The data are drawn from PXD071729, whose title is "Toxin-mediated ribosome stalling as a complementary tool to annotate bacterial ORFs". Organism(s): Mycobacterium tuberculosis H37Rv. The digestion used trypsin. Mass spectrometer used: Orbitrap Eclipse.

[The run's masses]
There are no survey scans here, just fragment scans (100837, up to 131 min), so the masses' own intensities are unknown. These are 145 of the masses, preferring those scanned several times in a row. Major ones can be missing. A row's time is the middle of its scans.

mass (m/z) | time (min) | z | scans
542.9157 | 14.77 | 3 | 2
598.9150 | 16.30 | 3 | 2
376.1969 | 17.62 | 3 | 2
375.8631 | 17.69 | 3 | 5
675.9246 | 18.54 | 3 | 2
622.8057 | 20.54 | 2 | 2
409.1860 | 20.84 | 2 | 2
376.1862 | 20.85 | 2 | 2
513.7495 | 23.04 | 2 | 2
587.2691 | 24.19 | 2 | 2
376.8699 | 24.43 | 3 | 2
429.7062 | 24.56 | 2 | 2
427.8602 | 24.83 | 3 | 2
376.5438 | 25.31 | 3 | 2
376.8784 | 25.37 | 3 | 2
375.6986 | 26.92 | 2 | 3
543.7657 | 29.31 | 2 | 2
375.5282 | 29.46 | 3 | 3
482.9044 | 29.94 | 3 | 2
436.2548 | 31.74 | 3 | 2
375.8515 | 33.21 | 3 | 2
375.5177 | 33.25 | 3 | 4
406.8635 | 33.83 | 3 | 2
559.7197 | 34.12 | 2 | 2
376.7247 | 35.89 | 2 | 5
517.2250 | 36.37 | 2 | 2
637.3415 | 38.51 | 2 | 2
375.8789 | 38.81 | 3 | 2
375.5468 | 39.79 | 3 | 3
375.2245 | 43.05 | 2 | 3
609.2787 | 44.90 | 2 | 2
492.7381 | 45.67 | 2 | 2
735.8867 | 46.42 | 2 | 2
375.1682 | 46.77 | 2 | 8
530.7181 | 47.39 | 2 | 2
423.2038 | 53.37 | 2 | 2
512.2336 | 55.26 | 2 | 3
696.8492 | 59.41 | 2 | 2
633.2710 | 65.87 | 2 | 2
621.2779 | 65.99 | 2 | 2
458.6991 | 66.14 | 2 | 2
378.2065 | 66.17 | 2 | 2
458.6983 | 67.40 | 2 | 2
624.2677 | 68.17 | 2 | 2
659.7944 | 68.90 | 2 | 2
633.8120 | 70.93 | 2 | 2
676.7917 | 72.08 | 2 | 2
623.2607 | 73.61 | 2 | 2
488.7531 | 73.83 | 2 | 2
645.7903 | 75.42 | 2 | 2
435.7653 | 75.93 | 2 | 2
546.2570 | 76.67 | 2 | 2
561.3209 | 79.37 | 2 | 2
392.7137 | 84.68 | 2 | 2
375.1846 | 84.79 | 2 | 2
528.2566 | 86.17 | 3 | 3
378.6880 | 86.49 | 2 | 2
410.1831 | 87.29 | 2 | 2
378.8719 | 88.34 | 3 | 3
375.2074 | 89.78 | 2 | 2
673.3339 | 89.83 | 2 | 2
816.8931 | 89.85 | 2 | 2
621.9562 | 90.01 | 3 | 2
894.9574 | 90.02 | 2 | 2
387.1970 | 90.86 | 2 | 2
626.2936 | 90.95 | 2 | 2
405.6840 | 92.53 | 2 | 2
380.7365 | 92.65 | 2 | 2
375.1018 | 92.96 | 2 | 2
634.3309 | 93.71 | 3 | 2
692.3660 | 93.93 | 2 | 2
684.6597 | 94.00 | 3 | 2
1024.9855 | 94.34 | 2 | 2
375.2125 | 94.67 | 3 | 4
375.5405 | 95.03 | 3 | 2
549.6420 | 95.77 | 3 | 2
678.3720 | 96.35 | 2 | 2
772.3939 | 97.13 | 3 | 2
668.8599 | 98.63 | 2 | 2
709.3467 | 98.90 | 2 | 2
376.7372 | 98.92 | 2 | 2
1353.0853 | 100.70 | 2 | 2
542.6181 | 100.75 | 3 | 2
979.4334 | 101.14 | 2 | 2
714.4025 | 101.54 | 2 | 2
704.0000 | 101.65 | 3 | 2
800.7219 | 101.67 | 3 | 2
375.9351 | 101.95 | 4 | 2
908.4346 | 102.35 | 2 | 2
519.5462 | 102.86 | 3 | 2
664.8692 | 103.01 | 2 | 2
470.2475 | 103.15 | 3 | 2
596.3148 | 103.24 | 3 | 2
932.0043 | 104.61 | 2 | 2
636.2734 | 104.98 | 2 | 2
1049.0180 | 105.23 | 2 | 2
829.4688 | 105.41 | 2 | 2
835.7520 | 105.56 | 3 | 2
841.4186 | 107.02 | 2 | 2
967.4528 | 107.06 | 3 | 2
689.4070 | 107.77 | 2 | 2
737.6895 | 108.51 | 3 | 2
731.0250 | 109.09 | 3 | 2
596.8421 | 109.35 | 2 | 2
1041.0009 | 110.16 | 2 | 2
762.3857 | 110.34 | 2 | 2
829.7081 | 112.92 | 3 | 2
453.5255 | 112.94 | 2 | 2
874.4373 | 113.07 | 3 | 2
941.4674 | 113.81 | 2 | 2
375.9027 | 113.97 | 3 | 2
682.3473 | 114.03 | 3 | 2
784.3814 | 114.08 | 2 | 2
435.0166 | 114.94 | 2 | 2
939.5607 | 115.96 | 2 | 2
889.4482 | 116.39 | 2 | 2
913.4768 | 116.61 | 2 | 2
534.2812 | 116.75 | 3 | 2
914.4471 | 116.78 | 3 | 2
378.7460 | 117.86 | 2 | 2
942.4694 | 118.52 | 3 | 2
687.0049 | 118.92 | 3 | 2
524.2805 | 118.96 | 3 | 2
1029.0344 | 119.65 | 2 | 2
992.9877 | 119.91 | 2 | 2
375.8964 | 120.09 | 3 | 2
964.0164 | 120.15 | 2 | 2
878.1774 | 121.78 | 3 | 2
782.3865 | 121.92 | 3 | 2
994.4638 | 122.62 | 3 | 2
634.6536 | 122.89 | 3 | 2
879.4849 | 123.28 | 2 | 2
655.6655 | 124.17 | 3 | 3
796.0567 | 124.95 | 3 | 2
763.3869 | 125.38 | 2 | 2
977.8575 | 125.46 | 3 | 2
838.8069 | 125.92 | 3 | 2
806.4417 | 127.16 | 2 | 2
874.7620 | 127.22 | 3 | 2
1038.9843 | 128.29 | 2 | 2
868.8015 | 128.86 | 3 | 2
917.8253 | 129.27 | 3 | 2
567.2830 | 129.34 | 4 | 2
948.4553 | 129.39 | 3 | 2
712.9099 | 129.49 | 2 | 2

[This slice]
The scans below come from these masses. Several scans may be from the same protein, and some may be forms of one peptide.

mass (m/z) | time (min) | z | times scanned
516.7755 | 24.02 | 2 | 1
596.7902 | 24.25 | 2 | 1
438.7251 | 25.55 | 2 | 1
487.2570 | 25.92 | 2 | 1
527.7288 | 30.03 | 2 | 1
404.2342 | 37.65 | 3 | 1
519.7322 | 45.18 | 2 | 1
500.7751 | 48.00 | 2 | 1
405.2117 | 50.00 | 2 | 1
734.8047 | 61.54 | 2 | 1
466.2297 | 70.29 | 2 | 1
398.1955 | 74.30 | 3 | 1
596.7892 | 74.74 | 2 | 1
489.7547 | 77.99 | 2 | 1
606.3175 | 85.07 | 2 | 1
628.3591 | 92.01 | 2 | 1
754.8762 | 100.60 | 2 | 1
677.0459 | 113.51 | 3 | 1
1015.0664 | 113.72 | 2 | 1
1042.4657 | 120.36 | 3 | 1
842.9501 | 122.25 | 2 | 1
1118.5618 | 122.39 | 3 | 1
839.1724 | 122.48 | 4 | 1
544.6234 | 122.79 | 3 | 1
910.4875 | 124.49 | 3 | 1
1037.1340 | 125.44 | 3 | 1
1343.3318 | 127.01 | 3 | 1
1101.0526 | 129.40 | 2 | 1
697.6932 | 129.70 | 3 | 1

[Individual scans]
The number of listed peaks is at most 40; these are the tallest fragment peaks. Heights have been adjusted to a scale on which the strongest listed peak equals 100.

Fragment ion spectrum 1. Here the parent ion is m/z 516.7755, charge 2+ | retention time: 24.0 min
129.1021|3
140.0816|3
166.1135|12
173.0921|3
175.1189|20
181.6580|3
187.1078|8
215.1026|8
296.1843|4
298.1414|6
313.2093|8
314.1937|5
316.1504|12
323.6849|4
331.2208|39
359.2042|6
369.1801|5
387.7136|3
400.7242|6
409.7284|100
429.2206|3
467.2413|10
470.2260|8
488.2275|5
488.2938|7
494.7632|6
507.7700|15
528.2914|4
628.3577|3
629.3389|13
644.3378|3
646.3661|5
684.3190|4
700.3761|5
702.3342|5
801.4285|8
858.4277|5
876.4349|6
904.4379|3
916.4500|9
Peak annotations:
175.1189	y1+ +R
331.2208	y2+ +R
646.3661	y5+ +TVD
323.6849	y5++
359.2042	y6++ +A
409.7284	y7++ +T
467.2413	y8++ +D
215.1026	b2+ +VD
316.1504	b3+ +T
702.3342	b7+
858.4277	b8+ +R
313.2093	y2-H2O+
314.1937	y2-NH3+
429.2206	y3-NH3+
528.2914	y4-NH3+
628.3577	y5-H2O+
629.3389	y5-NH3+
700.3761	y6-NH3+
801.4285	y7-NH3+
400.7242	y7-H2O++
916.4500	y8-NH3+
298.1414	b3-H2O+
369.1801	b4-H2O+
470.2260	b5-H2O+
684.3190	b7-H2O+
187.1078	a2+
507.7700	parent-H2O++
173.0921	int TA
Putative peptide: VDTATVDRR
Conf.: firm, 99%
Next best: -
Source protein: Elongation factor P (efp, P9WNM3)

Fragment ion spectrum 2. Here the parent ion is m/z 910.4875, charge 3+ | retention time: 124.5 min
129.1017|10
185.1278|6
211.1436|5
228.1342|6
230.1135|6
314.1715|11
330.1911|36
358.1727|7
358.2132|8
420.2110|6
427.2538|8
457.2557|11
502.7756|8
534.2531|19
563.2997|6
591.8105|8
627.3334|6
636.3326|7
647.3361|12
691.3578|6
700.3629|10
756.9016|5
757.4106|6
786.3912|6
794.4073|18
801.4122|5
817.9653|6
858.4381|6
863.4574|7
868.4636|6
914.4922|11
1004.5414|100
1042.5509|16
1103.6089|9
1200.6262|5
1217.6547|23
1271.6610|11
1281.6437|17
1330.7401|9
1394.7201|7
Peak annotations:
420.2110	y4+
534.2531	y5+ +N
647.3361	y6+ +I
794.4073	y7+ +F
1004.5414	y9+ +PL
502.7756	y9++
1103.6089	y10+ +V
1217.6547	y11+ +N
1330.7401	y12+ +I
700.3629	b8+
801.4122	b9+ +T
914.4922	b10+ +L
1042.5509	b11+ +Q
1200.6262	b13+ +TG
1271.6610	b14+ +A
636.3326	b14++
756.9016	b16++ +QI
863.4574	b18++ +NV
129.1017	y1-H2O+
563.2997	b12-H2O++
591.8105	b13-H2O++
627.3334	b14-H2O++
691.3578	b15-H2O++
211.1436	int PL
228.1342	int IN
230.1135	int QT
358.1727	int QTGA
358.2132	int PLF
Putative peptide: SSAGTKPATLQTGAQINVPLFINTGDK
Conf.: firm, 99%
Next best: -
Source protein: Elongation factor P (efp, P9WNM3)

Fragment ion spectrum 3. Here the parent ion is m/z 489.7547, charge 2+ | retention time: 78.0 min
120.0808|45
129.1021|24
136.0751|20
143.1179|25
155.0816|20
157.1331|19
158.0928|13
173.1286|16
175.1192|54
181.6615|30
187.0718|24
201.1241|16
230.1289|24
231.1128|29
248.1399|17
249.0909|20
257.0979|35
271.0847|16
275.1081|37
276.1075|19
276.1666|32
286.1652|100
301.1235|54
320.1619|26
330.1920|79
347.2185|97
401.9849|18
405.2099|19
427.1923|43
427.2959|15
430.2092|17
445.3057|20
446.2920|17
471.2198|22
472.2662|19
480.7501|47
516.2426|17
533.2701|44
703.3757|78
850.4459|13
Peak annotations:
175.1192	y1+ +R
276.1666	y2+ +T
405.2099	y3+ +E
533.2701	y4+ +Q
703.3757	y6+ +GL
850.4459	y7+ +F
158.0928	y1-NH3+
516.2426	y4-NH3+
248.1399	a2+
480.7501	parent-H2O++
120.0808	imm. F
Putative peptide: QFGLQETR
Conf.: firm, 99%
Next best: -
Source protein: PAC2 family protein (Rv2125, O33260)

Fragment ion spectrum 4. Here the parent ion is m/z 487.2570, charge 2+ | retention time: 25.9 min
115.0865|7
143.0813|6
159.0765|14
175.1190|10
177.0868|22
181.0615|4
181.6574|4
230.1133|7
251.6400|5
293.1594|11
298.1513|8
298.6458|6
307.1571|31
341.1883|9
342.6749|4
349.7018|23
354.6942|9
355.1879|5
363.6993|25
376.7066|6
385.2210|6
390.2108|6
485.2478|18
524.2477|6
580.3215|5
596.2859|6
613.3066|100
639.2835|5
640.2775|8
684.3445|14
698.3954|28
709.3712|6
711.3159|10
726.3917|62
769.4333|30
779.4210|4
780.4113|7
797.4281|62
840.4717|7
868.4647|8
Peak annotations:
177.0868	y2+ +AS
485.2478	b4+
613.3066	b5+ +Q
307.1571	b5++
726.3917	b6+ +L
363.6993	b6++
797.4281	b7+ +A
868.4647	b8+ +A
159.0765	y2-H2O+
230.1133	y3-H2O+
596.2859	b5-NH3+
298.1513	b5-H2O++
298.6458	b5-NH3++
709.3712	b6-NH3+
354.6942	b6-H2O++
355.1879	b6-NH3++
779.4210	b7-H2O+
390.2108	b7-H2O++
698.3954	a6+
769.4333	a7+
840.4717	a8+
115.0865	int AA-CO
143.0813	int AA
Putative peptide: QRAEQLAAS
Conf.: firm, 99%
Next best: -
Source protein: Conserved protein TB18.5 (TB18.5, L7N657)

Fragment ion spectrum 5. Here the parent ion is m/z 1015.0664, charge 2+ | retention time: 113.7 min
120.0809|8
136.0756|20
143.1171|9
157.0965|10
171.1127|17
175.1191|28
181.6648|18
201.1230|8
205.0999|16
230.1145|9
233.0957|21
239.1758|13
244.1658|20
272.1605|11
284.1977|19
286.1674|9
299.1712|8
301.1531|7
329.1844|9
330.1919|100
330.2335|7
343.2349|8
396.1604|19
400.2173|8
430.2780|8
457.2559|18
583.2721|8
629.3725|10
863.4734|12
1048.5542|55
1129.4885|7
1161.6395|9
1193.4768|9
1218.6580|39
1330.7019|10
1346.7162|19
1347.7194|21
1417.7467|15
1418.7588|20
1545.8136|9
Peak annotations:
175.1191	y1+ +R
430.2780	y4+ +ALA
629.3725	y6+ +AQ
863.4734	y8+ +AY
1048.5542	y10+ +GQ
1161.6395	y11+ +I
1218.6580	y12+ +G
1346.7162	y13+ +Q
1417.7467	y14+ +A
1545.8136	y16+ +GA
171.1127	b2+ +VA
284.1977	b3+ +I
143.1171	a2+
201.1230	int VT
230.1145	int TGA
299.1712	int QGI
301.1531	int TGAA
329.1844	int VTGA
136.0756	imm. Y
1347.7194	y13+ 13C
1418.7588	y14+ 13C
Putative peptide: VAIVTGAAQGIGQAYAQALAR
Conf.: firm, 99%
Next best: -
Source protein: Uncharacterized oxidoreductase Rv0769 (Rv0769, P9WGQ9)

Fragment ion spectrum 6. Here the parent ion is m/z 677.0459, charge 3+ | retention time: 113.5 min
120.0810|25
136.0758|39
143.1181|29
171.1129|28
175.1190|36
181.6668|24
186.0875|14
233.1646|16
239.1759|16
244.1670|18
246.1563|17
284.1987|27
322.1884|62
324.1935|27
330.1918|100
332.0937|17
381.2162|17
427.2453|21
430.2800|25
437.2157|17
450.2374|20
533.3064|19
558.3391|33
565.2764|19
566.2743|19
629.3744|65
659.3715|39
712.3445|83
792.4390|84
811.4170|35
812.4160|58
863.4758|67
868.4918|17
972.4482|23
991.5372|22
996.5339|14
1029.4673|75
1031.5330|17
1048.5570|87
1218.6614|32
The same neutral mass as scan 5, in a different charge state and at about the same time. Recurring here: scan 5's b2+, b3+, y1+, y4+, y6+, y8+, y10+ and y12+.
Peak annotations:
175.1190	y1+ +R
246.1563	y2+ +A
430.2800	y4+ +AL
558.3391	y5+ +Q
629.3744	y6+ +A
792.4390	y7+ +Y
863.4758	y8+ +A
991.5372	y9+ +Q
1048.5570	y10+ +G
1218.6614	y12+ +GI
171.1129	b2+ +VA
284.1987	b3+ +I
868.4918	b10+
1031.5330	y10-NH3+
143.1181	a2+
186.0875	int QG
136.0758	imm. Y
Putative peptide: VAIVTGAAQGIGQAYAQALAR
Conf.: firm, 99%
Next best: -
Source protein: Uncharacterized oxidoreductase Rv0769 (Rv0769, P9WGQ9)

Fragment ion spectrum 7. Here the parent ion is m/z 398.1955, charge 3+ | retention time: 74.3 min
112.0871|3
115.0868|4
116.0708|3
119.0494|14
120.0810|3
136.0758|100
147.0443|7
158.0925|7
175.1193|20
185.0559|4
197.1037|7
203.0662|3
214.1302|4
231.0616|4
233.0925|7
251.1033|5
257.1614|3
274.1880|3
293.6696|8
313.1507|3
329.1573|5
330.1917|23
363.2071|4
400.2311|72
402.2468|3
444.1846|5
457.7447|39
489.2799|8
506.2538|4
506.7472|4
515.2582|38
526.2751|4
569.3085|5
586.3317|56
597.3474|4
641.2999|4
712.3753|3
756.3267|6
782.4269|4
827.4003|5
Peak annotations:
175.1193	y1+ +R
274.1880	y2+ +V
402.2468	y3+ +Q
489.2799	y4+ +S
586.3317	y5+ +P
293.6696	y5++
400.2311	y7++ +GR
457.7447	y8++ +D
515.2582	y9++ +D
158.0925	y1-NH3+
257.1614	y2-NH3+
569.3085	y5-NH3+
363.2071	y6-NH3++
782.4269	y7-NH3+
506.2538	y9-H2O++
506.7472	y9-NH3++
251.1033	a2+
203.0662	int DD-CO
214.1302	int GR
231.0616	int DD
313.1507	int PSQ
329.1573	int DGR
444.1846	int DDGR
112.0871	imm. R-NH3
136.0758	imm. Y
Putative peptide: YDDGRPSQVR
Conf.: firm, 99%
Next best: -
Source protein: Conserved protein TB18.5 (TB18.5, L7N657)

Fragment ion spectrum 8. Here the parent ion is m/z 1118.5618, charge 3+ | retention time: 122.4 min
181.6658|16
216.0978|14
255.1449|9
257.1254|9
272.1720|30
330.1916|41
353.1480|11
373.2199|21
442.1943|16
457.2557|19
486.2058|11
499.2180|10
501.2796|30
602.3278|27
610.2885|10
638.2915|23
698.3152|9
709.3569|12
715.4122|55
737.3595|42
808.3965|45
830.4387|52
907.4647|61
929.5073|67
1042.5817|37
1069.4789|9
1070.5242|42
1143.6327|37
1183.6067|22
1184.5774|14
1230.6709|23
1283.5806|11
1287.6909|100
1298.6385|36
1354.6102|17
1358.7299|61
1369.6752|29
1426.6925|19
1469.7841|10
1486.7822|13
Peak annotations:
272.1720	y2+ +PR
373.2199	y3+ +T
501.2796	y5+ +GA
602.3278	y6+ +T
715.4122	y7+ +L
830.4387	y8+ +D
929.5073	y9+ +V
1042.5817	y10+ +I
1143.6327	y11+ +T
1230.6709	y12+ +S
1287.6909	y13+ +G
1358.7299	y14+ +A
1486.7822	y15+ +Q
216.0978	b2+ +SQ
638.2915	b6+
737.3595	b7+ +V
808.3965	b8+ +A
907.4647	b9+ +V
1070.5242	b10+ +Y
1183.6067	b11+ +L
1298.6385	b12+ +D
1369.6752	b13+ +A
1426.6925	b14+ +G
255.1449	y2-NH3+
257.1254	int QQ
442.1943	int PSEQ
Putative peptide: SQLGDHVAVYLDAGPSEQQAGSTIVDLTGATPR
Conf.: firm, 99%
Next best: -
Source protein: Putative threonylcarbamoyl-AMP synthase (Rv1301, P9WGC9)

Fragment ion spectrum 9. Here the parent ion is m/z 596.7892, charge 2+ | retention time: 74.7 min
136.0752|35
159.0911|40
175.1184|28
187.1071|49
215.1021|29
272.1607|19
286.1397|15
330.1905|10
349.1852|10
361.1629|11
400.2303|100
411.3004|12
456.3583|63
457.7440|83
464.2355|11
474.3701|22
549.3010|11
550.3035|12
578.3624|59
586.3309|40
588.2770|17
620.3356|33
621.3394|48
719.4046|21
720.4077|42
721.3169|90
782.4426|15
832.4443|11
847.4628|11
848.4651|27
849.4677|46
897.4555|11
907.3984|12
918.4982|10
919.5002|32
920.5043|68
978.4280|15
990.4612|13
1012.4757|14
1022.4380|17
Same neutral mass as scan 7, at another charge and at about the same time. Recurring here: that scan's y1+, y5+, y7++ and y8++.
Peak annotations:
175.1184	y1+ +R
586.3309	y5+
400.2303	y7++ +GR
457.7440	y8++ +D
897.4555	y8-NH3+
1012.4757	y9-NH3+
588.2770	parent-NH3++
136.0752	imm. Y
Putative peptide: YDDGRPSQVR
Conf.: good, 90%
Next best: -
Source protein: Conserved protein TB18.5 (TB18.5, L7N657)
Further peaks fit a co-eluting peptide: DVAWPC[Carbamidomethyl]SETK (2+), giving b2+ 215.1021, b3+ 286.1397, y4+ 464.2355, y6+ 721.3169, y7+ 907.3984

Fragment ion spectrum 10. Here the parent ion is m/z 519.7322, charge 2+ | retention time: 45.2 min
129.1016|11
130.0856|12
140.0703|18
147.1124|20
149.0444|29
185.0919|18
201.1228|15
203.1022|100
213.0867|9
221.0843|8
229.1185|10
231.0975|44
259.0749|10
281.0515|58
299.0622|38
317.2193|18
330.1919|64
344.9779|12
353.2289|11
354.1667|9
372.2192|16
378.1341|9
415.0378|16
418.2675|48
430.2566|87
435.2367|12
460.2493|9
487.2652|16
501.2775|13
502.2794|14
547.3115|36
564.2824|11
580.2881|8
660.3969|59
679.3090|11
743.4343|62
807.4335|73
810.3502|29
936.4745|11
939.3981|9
Peak annotations:
435.2367	y3+ +PYR
564.2824	y4+ +E
679.3090	y5+ +D
810.3502	y6+ +M
939.3981	y7+ +E
229.1185	b2+ +VE
201.1228	a2+
Putative peptide: VEMDEPYR
Conf.: good, 90%
Next best: -
Source protein: Uncharacterized protein Rv2568c (Rv2568c, P9WL95)
Further peaks fit a co-eluting peptide: TEM[Oxidation]LETGLK (2+), giving y1+ 147.1124, b2+ 231.0975, y3+ 317.2193, b3+ 378.1341, y4+ 418.2675, y5+ 547.3115, y6+ 660.3969, y7+ 807.4335, y8+ 936.4745

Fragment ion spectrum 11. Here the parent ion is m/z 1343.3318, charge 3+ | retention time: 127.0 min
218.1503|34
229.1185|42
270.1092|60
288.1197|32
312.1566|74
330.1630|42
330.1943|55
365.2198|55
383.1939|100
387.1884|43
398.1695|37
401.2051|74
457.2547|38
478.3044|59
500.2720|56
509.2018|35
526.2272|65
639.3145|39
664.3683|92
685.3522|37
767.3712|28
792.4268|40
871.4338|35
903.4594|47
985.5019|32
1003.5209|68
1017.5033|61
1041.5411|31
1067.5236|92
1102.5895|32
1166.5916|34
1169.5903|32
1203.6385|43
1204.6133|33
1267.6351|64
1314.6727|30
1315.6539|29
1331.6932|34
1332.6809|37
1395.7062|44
Peak annotations:
218.1503	y2+ +AK
365.2198	y3+ +F
478.3044	y4+ +L
664.3683	y6+ +GE
792.4268	y7+ +Q
1067.5236	y9+ +M[Oxidation]Q
1166.5916	y10+ +V
1267.6351	y11+ +T
1395.7062	y12+ +Q
1017.5033	y18++
229.1185	b2+ +LD
330.1630	b3+ +T
401.2051	b4+ +A
500.2720	b5+ +V
685.3522	b7+ +QG
903.4594	y8-NH3+
1003.5209	y9-CH4SO+
1102.5895	y10-CH4SO+
1203.6385	y11-CH4SO+
1331.6932	y12-CH4SO+
985.5019	y18-CH4SO++
312.1566	b3-H2O+
383.1939	b4-H2O+
270.1092	int DTA-H2O
288.1197	int DTA
387.1884	int DTAV
398.1695	int PGEN
526.2272	int PGENQ
639.3145	int PGENQI
Putative peptide: LDTAVQGIEGTYIHAVYYPGENQIQTVM[Oxidation]QQGELFAK
Conf.: good, 90%
Next best: -
Source protein: Conserved protein TB18.5 (TB18.5, L7N657)

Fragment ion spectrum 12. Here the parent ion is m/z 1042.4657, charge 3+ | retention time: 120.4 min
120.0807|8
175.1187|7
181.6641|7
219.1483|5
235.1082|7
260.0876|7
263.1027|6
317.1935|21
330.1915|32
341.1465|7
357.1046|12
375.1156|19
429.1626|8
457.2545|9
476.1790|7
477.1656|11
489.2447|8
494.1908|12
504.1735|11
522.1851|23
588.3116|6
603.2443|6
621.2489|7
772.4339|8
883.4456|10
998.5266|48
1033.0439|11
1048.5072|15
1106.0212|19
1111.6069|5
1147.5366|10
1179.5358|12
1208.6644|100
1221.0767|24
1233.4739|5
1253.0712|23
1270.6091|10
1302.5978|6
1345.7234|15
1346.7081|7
Peak annotations:
175.1187	y1+ +R
317.1935	y3+ +AA
489.2447	y5+ +GD
588.3116	y6+ +V
772.4339	y8+ +AL
998.5266	y10+ +PE
1111.6069	y11+ +L
1208.6644	y12+ +P
1345.7234	y13+ +H
883.4456	y16++ +YEQ
1048.5072	y19++ +SQD
1106.0212	y20++ +D
1179.5358	y21++ +M[Oxidation]
1253.0712	y22++ +F
1302.5978	y23++ +V
260.0876	b3+ +DGS
375.1156	b4+ +D
522.1851	b5+ +F
621.2489	b6+ +V
1147.5366	y21-CH4SO++
1221.0767	y22-CH4SO++
1270.6091	y23-CH4SO++
357.1046	b4-H2O+
504.1735	b5-H2O+
603.2443	b6-H2O+
494.1908	a5+
235.1082	int DF-CO
263.1027	int DF
120.0807	imm. F
Putative peptide: DGSDFVFM[Oxidation]DSQDYEQHPLPEALVGDAAR
Conf.: firm, 99%
Next best: -
Source protein: Elongation factor P (efp, P9WNM3)

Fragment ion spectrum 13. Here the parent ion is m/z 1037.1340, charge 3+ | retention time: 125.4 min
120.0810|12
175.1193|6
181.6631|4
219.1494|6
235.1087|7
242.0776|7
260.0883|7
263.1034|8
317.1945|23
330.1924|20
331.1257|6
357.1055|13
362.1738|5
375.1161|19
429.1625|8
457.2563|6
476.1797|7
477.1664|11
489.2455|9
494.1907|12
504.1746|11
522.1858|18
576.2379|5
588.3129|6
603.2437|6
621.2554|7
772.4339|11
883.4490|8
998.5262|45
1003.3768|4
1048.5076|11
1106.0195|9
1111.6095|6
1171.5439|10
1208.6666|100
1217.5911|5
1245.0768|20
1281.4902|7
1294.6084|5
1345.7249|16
Against scan 12, the neutral mass is about 16.00 Da lighter. Recurring here: scan 12's y8+, y10+, y11+, y12+, y13+, y16++, y19++ and y20++. Shifted by that mass, divided by the ion's charge: that scan's y21++ to 1171.5439, y22++ to 1245.0768, y23++ to 1294.6084.
Peak annotations:
175.1193	y1+ +R
317.1945	y3+ +AA
489.2455	y5+ +GD
588.3129	y6+ +V
772.4339	y8+ +AL
998.5262	y10+ +PE
1111.6095	y11+ +L
1208.6666	y12+ +P
1345.7249	y13+ +H
883.4490	y16++ +YEQ
1048.5076	y19++ +SQD
1106.0195	y20++ +D
1171.5439	y21++ +M
1245.0768	y22++ +F
1294.6084	y23++ +V
260.0883	b3+ +DGS
375.1161	b4+ +D
522.1858	b5+ +F
621.2554	b6+ +V
242.0776	b3-H2O+
357.1055	b4-H2O+
504.1746	b5-H2O+
603.2437	b6-H2O+
494.1907	a5+
235.1087	int DF-CO
263.1034	int DF
331.1257	int DSQ
362.1738	int DFV
120.0810	imm. F
Putative peptide: DGSDFVFMDSQDYEQHPLPEALVGDAAR
Conf.: firm, 99%
Next best: -
Source protein: Elongation factor P (efp, P9WNM3)

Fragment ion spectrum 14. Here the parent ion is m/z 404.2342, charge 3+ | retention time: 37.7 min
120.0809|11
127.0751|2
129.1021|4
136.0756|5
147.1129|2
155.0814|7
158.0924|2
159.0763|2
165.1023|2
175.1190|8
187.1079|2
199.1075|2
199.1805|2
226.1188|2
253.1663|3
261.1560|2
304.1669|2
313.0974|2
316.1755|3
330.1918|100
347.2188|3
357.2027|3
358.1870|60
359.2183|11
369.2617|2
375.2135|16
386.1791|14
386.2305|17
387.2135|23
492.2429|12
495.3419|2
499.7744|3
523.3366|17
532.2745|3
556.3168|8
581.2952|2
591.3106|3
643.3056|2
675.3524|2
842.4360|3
Peak annotations:
175.1190	y1+ +R
492.2429	y4+ +STE
591.3106	y5+ +V
842.4360	y8+ +PGP
499.7744	y9++ +R
556.3168	y10++ +L
369.2617	b3+ +VLR
523.3366	b5+ +PG
158.0924	y1-NH3+
253.1663	b5-H2O++
495.3419	a5+
Putative peptide: VLRPGPVSTER
Conf.: firm, 99%
Next best: -
Source protein: Putative threonylcarbamoyl-AMP synthase (Rv1301, P9WGC9)

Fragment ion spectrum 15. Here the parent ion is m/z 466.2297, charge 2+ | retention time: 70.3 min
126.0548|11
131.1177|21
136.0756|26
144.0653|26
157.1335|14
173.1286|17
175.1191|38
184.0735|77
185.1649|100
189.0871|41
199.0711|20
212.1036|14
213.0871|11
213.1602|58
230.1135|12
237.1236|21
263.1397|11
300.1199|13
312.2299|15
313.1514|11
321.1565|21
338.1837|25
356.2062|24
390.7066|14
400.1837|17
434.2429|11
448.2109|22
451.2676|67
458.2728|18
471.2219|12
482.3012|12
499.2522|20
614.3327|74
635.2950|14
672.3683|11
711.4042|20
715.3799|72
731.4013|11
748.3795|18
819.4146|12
Peak annotations:
175.1191	y1+ +R
338.1837	y2+ +Y
451.2676	y3+ +L
614.3327	y4+ +Y
715.3799	y5+ +T
321.1565	y2-NH3+
434.2429	y3-NH3+
199.0711	b2-H2O+
300.1199	b3-H2O+
189.0871	a2+
136.0756	imm. Y
Putative peptide: DTTYLYR
Conf.: firm, 99%
Next best: -
Source protein: Elongation factor P (efp, P9WNM3)

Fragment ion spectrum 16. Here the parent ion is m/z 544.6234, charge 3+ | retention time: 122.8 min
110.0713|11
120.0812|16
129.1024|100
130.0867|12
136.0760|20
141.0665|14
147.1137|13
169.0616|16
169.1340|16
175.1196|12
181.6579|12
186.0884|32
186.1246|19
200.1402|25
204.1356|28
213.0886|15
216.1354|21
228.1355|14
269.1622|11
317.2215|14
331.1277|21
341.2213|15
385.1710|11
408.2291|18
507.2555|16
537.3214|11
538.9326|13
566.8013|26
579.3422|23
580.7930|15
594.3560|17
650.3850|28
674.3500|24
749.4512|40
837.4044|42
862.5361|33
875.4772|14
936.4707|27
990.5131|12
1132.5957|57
Peak annotations:
147.1137	y1+ +K
204.1356	y2+ +G
408.2291	y4+ +FG
837.4044	y7+ +YEH
936.4707	y8+ +V
1132.5957	y10+ +PV
566.8013	y10++
674.3500	y12++ +SK
186.0884	b2+ +AN
129.1024	y1-H2O+
130.0867	y1-NH3+
186.1246	y2-H2O+
169.0616	b2-NH3+
579.3422	b6-H2O+
110.0713	imm. H
120.0812	imm. F
136.0760	imm. Y
Putative peptide: ANVSKPVVYEHFGGK
Conf.: firm, 99%
Next best: -
Source protein: TetR family transcriptional regulator (icaR, A0A0T9CT32)
Further peaks fit a co-eluting peptide: NLLVAPHGIR (2+), giving y1+ 175.1196, b2+ 228.1355, b3+ 341.2213, y6+ 650.3850, y7+ 749.4512, y8+ 862.5361

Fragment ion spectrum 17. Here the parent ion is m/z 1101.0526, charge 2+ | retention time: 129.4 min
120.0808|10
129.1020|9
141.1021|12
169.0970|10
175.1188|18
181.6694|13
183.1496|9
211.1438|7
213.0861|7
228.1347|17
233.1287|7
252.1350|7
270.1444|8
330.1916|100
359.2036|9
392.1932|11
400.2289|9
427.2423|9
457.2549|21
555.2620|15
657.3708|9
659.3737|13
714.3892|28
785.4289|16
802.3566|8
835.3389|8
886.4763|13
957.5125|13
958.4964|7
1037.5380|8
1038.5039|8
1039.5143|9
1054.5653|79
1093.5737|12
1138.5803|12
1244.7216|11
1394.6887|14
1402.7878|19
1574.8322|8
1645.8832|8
Peak annotations:
392.1932	y4+
555.2620	y5+ +Y
1038.5039	y10+
228.1347	b3+ +AVG
129.1020	y1-H2O+
120.0808	imm. F
1039.5143	y10+ 13C
Putative peptide: AVGAFGGIDYLVNNAAIYGGMK
Conf.: tentative, 60%
Next best: -
Source protein: Uncharacterized oxidoreductase Rv0769 (Rv0769, P9WGQ9), if the peptide is right

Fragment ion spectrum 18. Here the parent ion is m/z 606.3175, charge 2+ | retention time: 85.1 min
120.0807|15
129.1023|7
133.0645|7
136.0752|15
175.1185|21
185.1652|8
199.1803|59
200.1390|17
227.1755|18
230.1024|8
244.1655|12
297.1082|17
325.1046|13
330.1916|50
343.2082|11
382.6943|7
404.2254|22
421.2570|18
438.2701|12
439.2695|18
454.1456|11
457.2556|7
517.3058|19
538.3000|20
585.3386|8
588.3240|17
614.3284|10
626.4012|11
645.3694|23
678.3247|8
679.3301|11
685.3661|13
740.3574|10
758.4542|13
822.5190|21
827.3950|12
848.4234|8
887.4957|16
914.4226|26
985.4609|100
Peak annotations:
175.1185	y1+ +R
538.3000	y4+ +YLS
740.3574	y6+ +SD
827.3950	y7+ +S
914.4226	y8+ +S
985.4609	y9+ +A
227.1755	b2+ +LI
199.1803	a2+
136.0752	imm. Y
Putative peptide: LIASSSDYLSR
Conf.: firm, 99%
Next best: -
Source protein: Uncharacterized protein Rv2568c (Rv2568c, P9WL95)

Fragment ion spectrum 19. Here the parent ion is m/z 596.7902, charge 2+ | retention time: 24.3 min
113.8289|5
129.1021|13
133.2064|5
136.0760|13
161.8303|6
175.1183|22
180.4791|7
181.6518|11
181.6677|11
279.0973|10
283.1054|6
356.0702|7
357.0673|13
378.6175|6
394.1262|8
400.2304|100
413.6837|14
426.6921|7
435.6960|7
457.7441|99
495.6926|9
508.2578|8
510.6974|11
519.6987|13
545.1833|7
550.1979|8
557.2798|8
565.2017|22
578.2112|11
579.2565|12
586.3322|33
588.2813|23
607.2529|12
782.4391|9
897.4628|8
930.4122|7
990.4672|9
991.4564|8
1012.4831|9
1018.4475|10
Same neutral mass as scan 7, in a different charge state, but 50 min earlier. Recurring here: scan 7's y1+, y5+, y7++ and y8++.
Peak annotations:
175.1183	y1+ +R
586.3322	y5+
400.2304	y7++ +GR
457.7441	y8++ +D
279.0973	b2+ +YD
394.1262	b3+ +D
607.2529	b5+ +GR
1018.4475	b9+
782.4391	y7-NH3+
897.4628	y8-NH3+
1012.4831	y9-NH3+
579.2565	a5+
990.4672	a9+
588.2813	parent-NH3++
136.0760	imm. Y
Putative peptide: YDDGRPSQVR
Conf.: good, 90%
Next best: -
Source protein: Conserved protein TB18.5 (TB18.5, L7N657)

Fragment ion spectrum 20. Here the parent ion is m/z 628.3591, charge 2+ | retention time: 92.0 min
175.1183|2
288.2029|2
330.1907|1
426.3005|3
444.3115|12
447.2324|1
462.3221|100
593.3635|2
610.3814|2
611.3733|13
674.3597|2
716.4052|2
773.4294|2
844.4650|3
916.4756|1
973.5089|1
Peak annotations:
175.1183	y1+ +R
716.4052	y6+
Putative peptide: VGVNGLTQQLAR
Conf.: tentative, 60%
Next best: -
Source protein: Uncharacterized oxidoreductase Rv0769 (Rv0769, P9WGQ9), if the peptide is right
Further peaks fit a co-eluting peptide: LGLEAVQVGAGSR (2+), giving y5+ 447.2324, y7+ 674.3597, y8+ 773.4294, y9+ 844.4650, y10+ 973.5089

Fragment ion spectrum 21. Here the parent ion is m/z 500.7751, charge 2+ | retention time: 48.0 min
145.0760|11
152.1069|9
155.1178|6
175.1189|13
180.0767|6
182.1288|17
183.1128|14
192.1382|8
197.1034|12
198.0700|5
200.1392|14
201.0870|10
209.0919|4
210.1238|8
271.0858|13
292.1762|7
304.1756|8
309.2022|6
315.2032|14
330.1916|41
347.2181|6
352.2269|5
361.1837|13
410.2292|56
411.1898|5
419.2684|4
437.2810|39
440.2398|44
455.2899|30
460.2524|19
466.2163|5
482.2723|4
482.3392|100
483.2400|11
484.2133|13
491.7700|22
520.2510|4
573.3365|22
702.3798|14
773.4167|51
Peak annotations:
175.1189	y1+ +R
361.1837	y3+ +AD
460.2524	y4+ +V
573.3365	y5+ +L
702.3798	y6+ +E
773.4167	y7+ +A
210.1238	b2-H2O+
411.1898	b4-NH3+
200.1392	a2+
491.7700	parent-H2O++
Putative peptide: QVAELVADR
Conf.: firm, 99%
Next best: -
Source protein: Probable DNA polymerase III subunit delta (holA, P71730)

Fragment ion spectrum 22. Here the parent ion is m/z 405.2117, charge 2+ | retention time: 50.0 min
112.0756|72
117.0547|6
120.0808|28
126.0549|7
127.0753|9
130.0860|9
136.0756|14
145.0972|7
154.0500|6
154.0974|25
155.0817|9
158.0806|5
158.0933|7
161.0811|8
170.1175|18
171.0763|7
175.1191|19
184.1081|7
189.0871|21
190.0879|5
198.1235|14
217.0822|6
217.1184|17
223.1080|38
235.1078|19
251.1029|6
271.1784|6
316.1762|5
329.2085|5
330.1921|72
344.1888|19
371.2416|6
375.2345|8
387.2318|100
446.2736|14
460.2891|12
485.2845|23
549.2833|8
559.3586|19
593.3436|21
Peak annotations:
175.1191	y1+ +R
375.2345	y3+ +SL
446.2736	y4+ +A
593.3436	y5+ +F
217.0822	b2+ +SE
158.0933	y1-NH3+
271.1784	y2-NH3+
189.0871	a2+
120.0808	imm. F
Putative peptide: SEFASLR
Conf.: firm, 98%
Next best: -
Source protein: Probable DNA polymerase III subunit delta (holA, P71730)

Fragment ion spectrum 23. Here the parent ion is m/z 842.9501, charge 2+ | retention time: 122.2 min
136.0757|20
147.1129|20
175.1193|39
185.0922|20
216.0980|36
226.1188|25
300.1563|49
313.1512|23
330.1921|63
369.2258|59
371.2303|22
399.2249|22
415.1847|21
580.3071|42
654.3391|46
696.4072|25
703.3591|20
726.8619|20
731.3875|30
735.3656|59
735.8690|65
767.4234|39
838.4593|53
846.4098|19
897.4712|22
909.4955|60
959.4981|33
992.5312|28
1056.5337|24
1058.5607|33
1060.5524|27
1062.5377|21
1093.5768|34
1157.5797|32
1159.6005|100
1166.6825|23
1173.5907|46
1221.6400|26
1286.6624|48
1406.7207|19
Peak annotations:
175.1193	y1+ +R
369.2258	y3+ +PP
731.3875	y6+ +QAY
846.4098	y7+ +D
959.4981	y8+ +L
1058.5607	y9+ +V
1173.5907	y10+ +D
300.1563	b3+ +LAD
399.2249	b4+ +V
371.2303	a4+
136.0757	imm. Y
Putative peptide: LADVIDVLDQAYPPR
Conf.: firm, 99%
Next best: -
Source protein: GTP cyclohydrolase 1 type 2 homolog (Rv2230c, P9WFM1)

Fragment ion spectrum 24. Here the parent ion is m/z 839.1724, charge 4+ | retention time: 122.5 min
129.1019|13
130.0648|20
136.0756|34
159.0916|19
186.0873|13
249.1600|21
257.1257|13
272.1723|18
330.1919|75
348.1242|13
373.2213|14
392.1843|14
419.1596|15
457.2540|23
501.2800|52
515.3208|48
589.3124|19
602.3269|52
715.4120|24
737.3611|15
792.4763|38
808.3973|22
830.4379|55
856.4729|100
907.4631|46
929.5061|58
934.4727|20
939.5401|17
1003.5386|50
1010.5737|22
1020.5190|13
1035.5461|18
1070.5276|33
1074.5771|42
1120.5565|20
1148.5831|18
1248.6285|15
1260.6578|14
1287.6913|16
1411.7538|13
The same neutral mass as scan 8, in a different charge state and at about the same time. Shared peaks include that scan's y2+, y3+, y5+, y6+, y7+, y8+, y9+ and y13+.
Peak annotations:
272.1723	y2+ +PR
373.2213	y3+ +T
501.2800	y5+ +GA
602.3269	y6+ +T
715.4120	y7+ +L
830.4379	y8+ +D
929.5061	y9+ +V
1287.6913	y13+
737.3611	b7+
808.3973	b8+ +A
907.4631	b9+ +V
1070.5276	b10+ +Y
257.1257	int QAG
392.1843	int YLD
136.0756	imm. Y
Putative peptide: SQLGDHVAVYLDAGPSEQQAGSTIVDLTGATPR
Conf.: good, 90%
Next best: -
Source protein: Putative threonylcarbamoyl-AMP synthase (Rv1301, P9WGC9)

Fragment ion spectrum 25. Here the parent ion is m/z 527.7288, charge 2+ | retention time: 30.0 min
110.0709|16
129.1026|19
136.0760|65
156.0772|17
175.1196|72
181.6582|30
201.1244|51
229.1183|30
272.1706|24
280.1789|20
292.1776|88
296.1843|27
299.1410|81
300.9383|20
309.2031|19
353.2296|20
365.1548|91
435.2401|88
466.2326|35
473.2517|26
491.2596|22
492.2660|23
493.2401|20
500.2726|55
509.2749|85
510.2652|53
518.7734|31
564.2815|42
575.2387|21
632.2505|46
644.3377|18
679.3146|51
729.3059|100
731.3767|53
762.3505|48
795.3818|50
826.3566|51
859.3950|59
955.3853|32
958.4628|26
Compared with scan 10, this peptide measures about 15.99 Da heavier. Shared peaks include that scan's b2+, y3+, y4+ and y5+. Shifted by that mass: scan 10's y6+ to 826.3566, y7+ to 955.3853.
Peak annotations:
175.1196	y1+ +R
435.2401	y3+ +PY
564.2815	y4+ +E
679.3146	y5+ +D
826.3566	y6+ +M[Oxidation]
955.3853	y7+ +E
229.1183	b2+ +VE
762.3505	y6-CH4SO+
201.1244	a2+
136.0760	imm. Y
Putative peptide: VEM[Oxidation]DEPYR
Conf.: firm, 99%
Next best: -
Source protein: Uncharacterized protein Rv2568c (Rv2568c, P9WL95)

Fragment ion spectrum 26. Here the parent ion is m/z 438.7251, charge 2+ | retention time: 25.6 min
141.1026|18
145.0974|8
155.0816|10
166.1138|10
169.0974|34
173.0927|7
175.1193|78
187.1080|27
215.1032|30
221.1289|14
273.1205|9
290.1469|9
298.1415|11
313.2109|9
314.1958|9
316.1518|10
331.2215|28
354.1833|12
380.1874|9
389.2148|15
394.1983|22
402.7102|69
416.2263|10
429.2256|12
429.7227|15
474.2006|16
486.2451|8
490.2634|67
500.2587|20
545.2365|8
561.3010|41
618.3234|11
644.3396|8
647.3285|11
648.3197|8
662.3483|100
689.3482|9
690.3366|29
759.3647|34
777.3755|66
Compared with scan 1, this peptide measures about 156.10 Da lighter. Shared peaks include scan 1's b2+, b3+ and y1+. Shifted by that mass: scan 1's y5+ to 490.2634 (y4+ here).
Peak annotations:
175.1193	y1+ +R
290.1469	y2+ +D
389.2148	y3+ +V
490.2634	y4+ +T
561.3010	y5+ +A
662.3483	y6+ +T
777.3755	y7+ +D
215.1032	b2+ +VD
316.1518	b3+ +T
273.1205	y2-NH3+
644.3396	y6-H2O+
759.3647	y7-H2O+
380.1874	y7-H2O++
298.1415	b3-H2O+
187.1080	a2+
429.7227	parent-H2O++
145.0974	int TA-CO
155.0816	int TA-H2O
173.0927	int TA
Putative peptide: VDTATVDR
Conf.: firm, 99%
Next best: -
Source protein: Elongation factor P (efp, P9WNM3)

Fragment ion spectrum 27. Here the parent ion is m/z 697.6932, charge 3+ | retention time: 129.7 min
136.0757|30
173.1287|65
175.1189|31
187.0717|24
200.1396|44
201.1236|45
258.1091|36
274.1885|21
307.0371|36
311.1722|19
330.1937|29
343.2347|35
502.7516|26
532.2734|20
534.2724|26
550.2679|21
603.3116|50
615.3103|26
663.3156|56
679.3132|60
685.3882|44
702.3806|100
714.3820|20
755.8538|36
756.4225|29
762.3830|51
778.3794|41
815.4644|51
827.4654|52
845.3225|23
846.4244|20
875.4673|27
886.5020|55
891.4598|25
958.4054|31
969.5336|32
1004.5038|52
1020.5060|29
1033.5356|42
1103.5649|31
Peak annotations:
175.1189	y1+ +R
532.2734	y4+ +DIE
603.3116	y5+ +A
702.3806	y6+ +V
815.4644	y7+ +I
886.5020	y8+ +A
1033.5356	y9+ +M[Oxidation]
201.1236	b2+ +TV
969.5336	y9-CH4SO+
173.1287	a2+
Putative peptide: TVEVTADAASIM[Oxidation]AIVADIER
Conf.: good, 90%
Next best: -
Source protein: Conserved protein TB18.5 (TB18.5, L7N657)
Further peaks fit a co-eluting peptide: ADAVDDEELLELVEM[Oxidation]EVR (3+), giving b2+ 187.0717, b3+ 258.1091, y2+ 274.1885, y4+ 550.2679, y5+ 679.3132, y6+ 778.3794, b8+ 845.3225, y7+ 891.4598, b9+ 958.4054, y8+ 1020.5060

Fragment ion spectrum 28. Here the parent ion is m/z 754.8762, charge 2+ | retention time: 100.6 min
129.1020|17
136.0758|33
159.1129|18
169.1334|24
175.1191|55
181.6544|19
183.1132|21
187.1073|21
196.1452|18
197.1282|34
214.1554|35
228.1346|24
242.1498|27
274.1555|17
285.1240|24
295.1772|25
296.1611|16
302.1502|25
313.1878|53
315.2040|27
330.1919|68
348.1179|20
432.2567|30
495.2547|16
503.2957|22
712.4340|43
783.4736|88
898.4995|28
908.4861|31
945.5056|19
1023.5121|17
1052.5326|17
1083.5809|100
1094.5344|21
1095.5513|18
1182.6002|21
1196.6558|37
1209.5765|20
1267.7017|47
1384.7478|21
Peak annotations:
175.1191	y1+ +R
432.2567	y4+ +SAV
908.4861	y8+
1023.5121	y9+ +D
1209.5765	y11+ +DA
228.1346	b3+ +GAV
136.0758	imm. Y
Putative peptide: GAVADADYALESAVR selected as M+1
Conf.: firm, 99%
Next best: -
Source protein: Probable DNA polymerase III subunit delta (holA, P71730)

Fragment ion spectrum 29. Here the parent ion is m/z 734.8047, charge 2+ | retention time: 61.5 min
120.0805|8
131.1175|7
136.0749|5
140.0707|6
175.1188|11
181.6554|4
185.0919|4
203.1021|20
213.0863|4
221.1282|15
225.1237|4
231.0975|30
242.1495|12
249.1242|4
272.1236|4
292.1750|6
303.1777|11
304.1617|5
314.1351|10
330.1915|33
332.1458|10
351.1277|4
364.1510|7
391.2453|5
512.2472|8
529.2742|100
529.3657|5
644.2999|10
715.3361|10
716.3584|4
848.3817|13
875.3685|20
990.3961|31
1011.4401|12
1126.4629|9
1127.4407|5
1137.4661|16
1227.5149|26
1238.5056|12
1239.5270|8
Peak annotations:
175.1188	y1+ +R
303.1777	y2+ +Q
529.2742	y4+ +PE
644.2999	y5+ +D
715.3361	y6+ +A
875.3685	y7+ +C[Carbamidomethyl]
990.3961	y8+ +D
1137.4661	y9+ +F
1238.5056	y10+ +T
231.0975	b2+ +TE
332.1458	b3+ +T
512.2472	y4-NH3+
213.0863	b2-H2O+
314.1351	b3-H2O+
203.1021	a2+
221.1282	int TF-CO
249.1242	int TF
364.1510	int TFD
120.0805	imm. F
Putative peptide: TETFDC[Carbamidomethyl]ADPEQR
Conf.: firm, 99%
Next best: -
Source protein: Putative threonylcarbamoyl-AMP synthase (Rv1301, P9WGC9)

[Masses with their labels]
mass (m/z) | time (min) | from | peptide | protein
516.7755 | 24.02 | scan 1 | VDTATVDRR | efp
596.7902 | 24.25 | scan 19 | YDDGRPSQVR | TB18.5
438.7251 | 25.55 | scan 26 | VDTATVDR | efp
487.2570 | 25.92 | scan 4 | QRAEQLAAS | TB18.5
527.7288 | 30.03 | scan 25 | VEM[Oxidation]DEPYR | Rv2568c
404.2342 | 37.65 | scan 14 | VLRPGPVSTER | Rv1301
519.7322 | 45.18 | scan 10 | VEMDEPYR | Rv2568c
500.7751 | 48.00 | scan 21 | QVAELVADR | holA
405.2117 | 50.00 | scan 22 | SEFASLR | holA
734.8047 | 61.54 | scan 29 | TETFDC[Carbamidomethyl]ADPEQR | Rv1301
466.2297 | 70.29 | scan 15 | DTTYLYR | efp
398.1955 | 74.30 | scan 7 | YDDGRPSQVR | TB18.5
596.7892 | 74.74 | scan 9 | YDDGRPSQVR | TB18.5
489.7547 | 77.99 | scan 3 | QFGLQETR | PAC2 family protein (O33260)
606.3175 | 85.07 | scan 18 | LIASSSDYLSR | Rv2568c
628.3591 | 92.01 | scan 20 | VGVNGLTQQLAR (uncertain) | Rv0769, if the peptide is right
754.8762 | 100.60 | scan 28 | GAVADADYALESAVR selected as M+1 | holA
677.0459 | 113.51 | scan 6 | VAIVTGAAQGIGQAYAQALAR | Rv0769
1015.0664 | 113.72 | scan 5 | VAIVTGAAQGIGQAYAQALAR | Rv0769
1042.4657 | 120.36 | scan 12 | DGSDFVFM[Oxidation]DSQDYEQHPLPEALVGDAAR | efp
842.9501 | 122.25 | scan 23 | LADVIDVLDQAYPPR | Rv2230c
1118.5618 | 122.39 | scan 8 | SQLGDHVAVYLDAGPSEQQAGSTIVDLTGATPR | Rv1301
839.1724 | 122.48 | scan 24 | SQLGDHVAVYLDAGPSEQQAGSTIVDLTGATPR | Rv1301
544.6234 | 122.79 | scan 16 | ANVSKPVVYEHFGGK | icaR
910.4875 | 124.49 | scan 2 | SSAGTKPATLQTGAQINVPLFINTGDK | efp
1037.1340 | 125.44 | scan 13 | DGSDFVFMDSQDYEQHPLPEALVGDAAR | efp
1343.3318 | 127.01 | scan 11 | LDTAVQGIEGTYIHAVYYPGENQIQTVM[Oxidation]QQGELFAK | TB18.5
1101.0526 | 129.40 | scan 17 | AVGAFGGIDYLVNNAAIYGGMK (uncertain) | Rv0769, if the peptide is right
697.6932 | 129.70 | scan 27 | TVEVTADAASIM[Oxidation]AIVADIER | TB18.5

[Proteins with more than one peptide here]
- Scans 1, 2, 12, 13, 15 and 26: 5 peptides of Elongation factor P (efp, P9WNM3). These scans cover residues 60-103 and 145-171 of its 187 residues.
- Scans 4, 7, 9, 11, 19 and 27: 4 peptides of Conserved protein TB18.5 (TB18.5, L7N657). These scans cover residues 22-41, 58-103 and 153-161 of its 161 residues.
- Scans 8, 14, 24 and 29: 3 peptides of Putative threonylcarbamoyl-AMP synthase (Rv1301, P9WGC9). These scans cover residues 2-13 and 160-203 of its 217 residues.
- Scans 10, 18 and 25: 2 peptides of Uncharacterized protein Rv2568c (Rv2568c, P9WL95). These scans cover residues 160-167 and 185-195 of its 341 residues.
- Scans 21, 22 and 28: 3 peptides of Probable DNA polymerase III subunit delta (holA, P71730). These scans cover residues 139-145 and 297-320 of its 322 residues.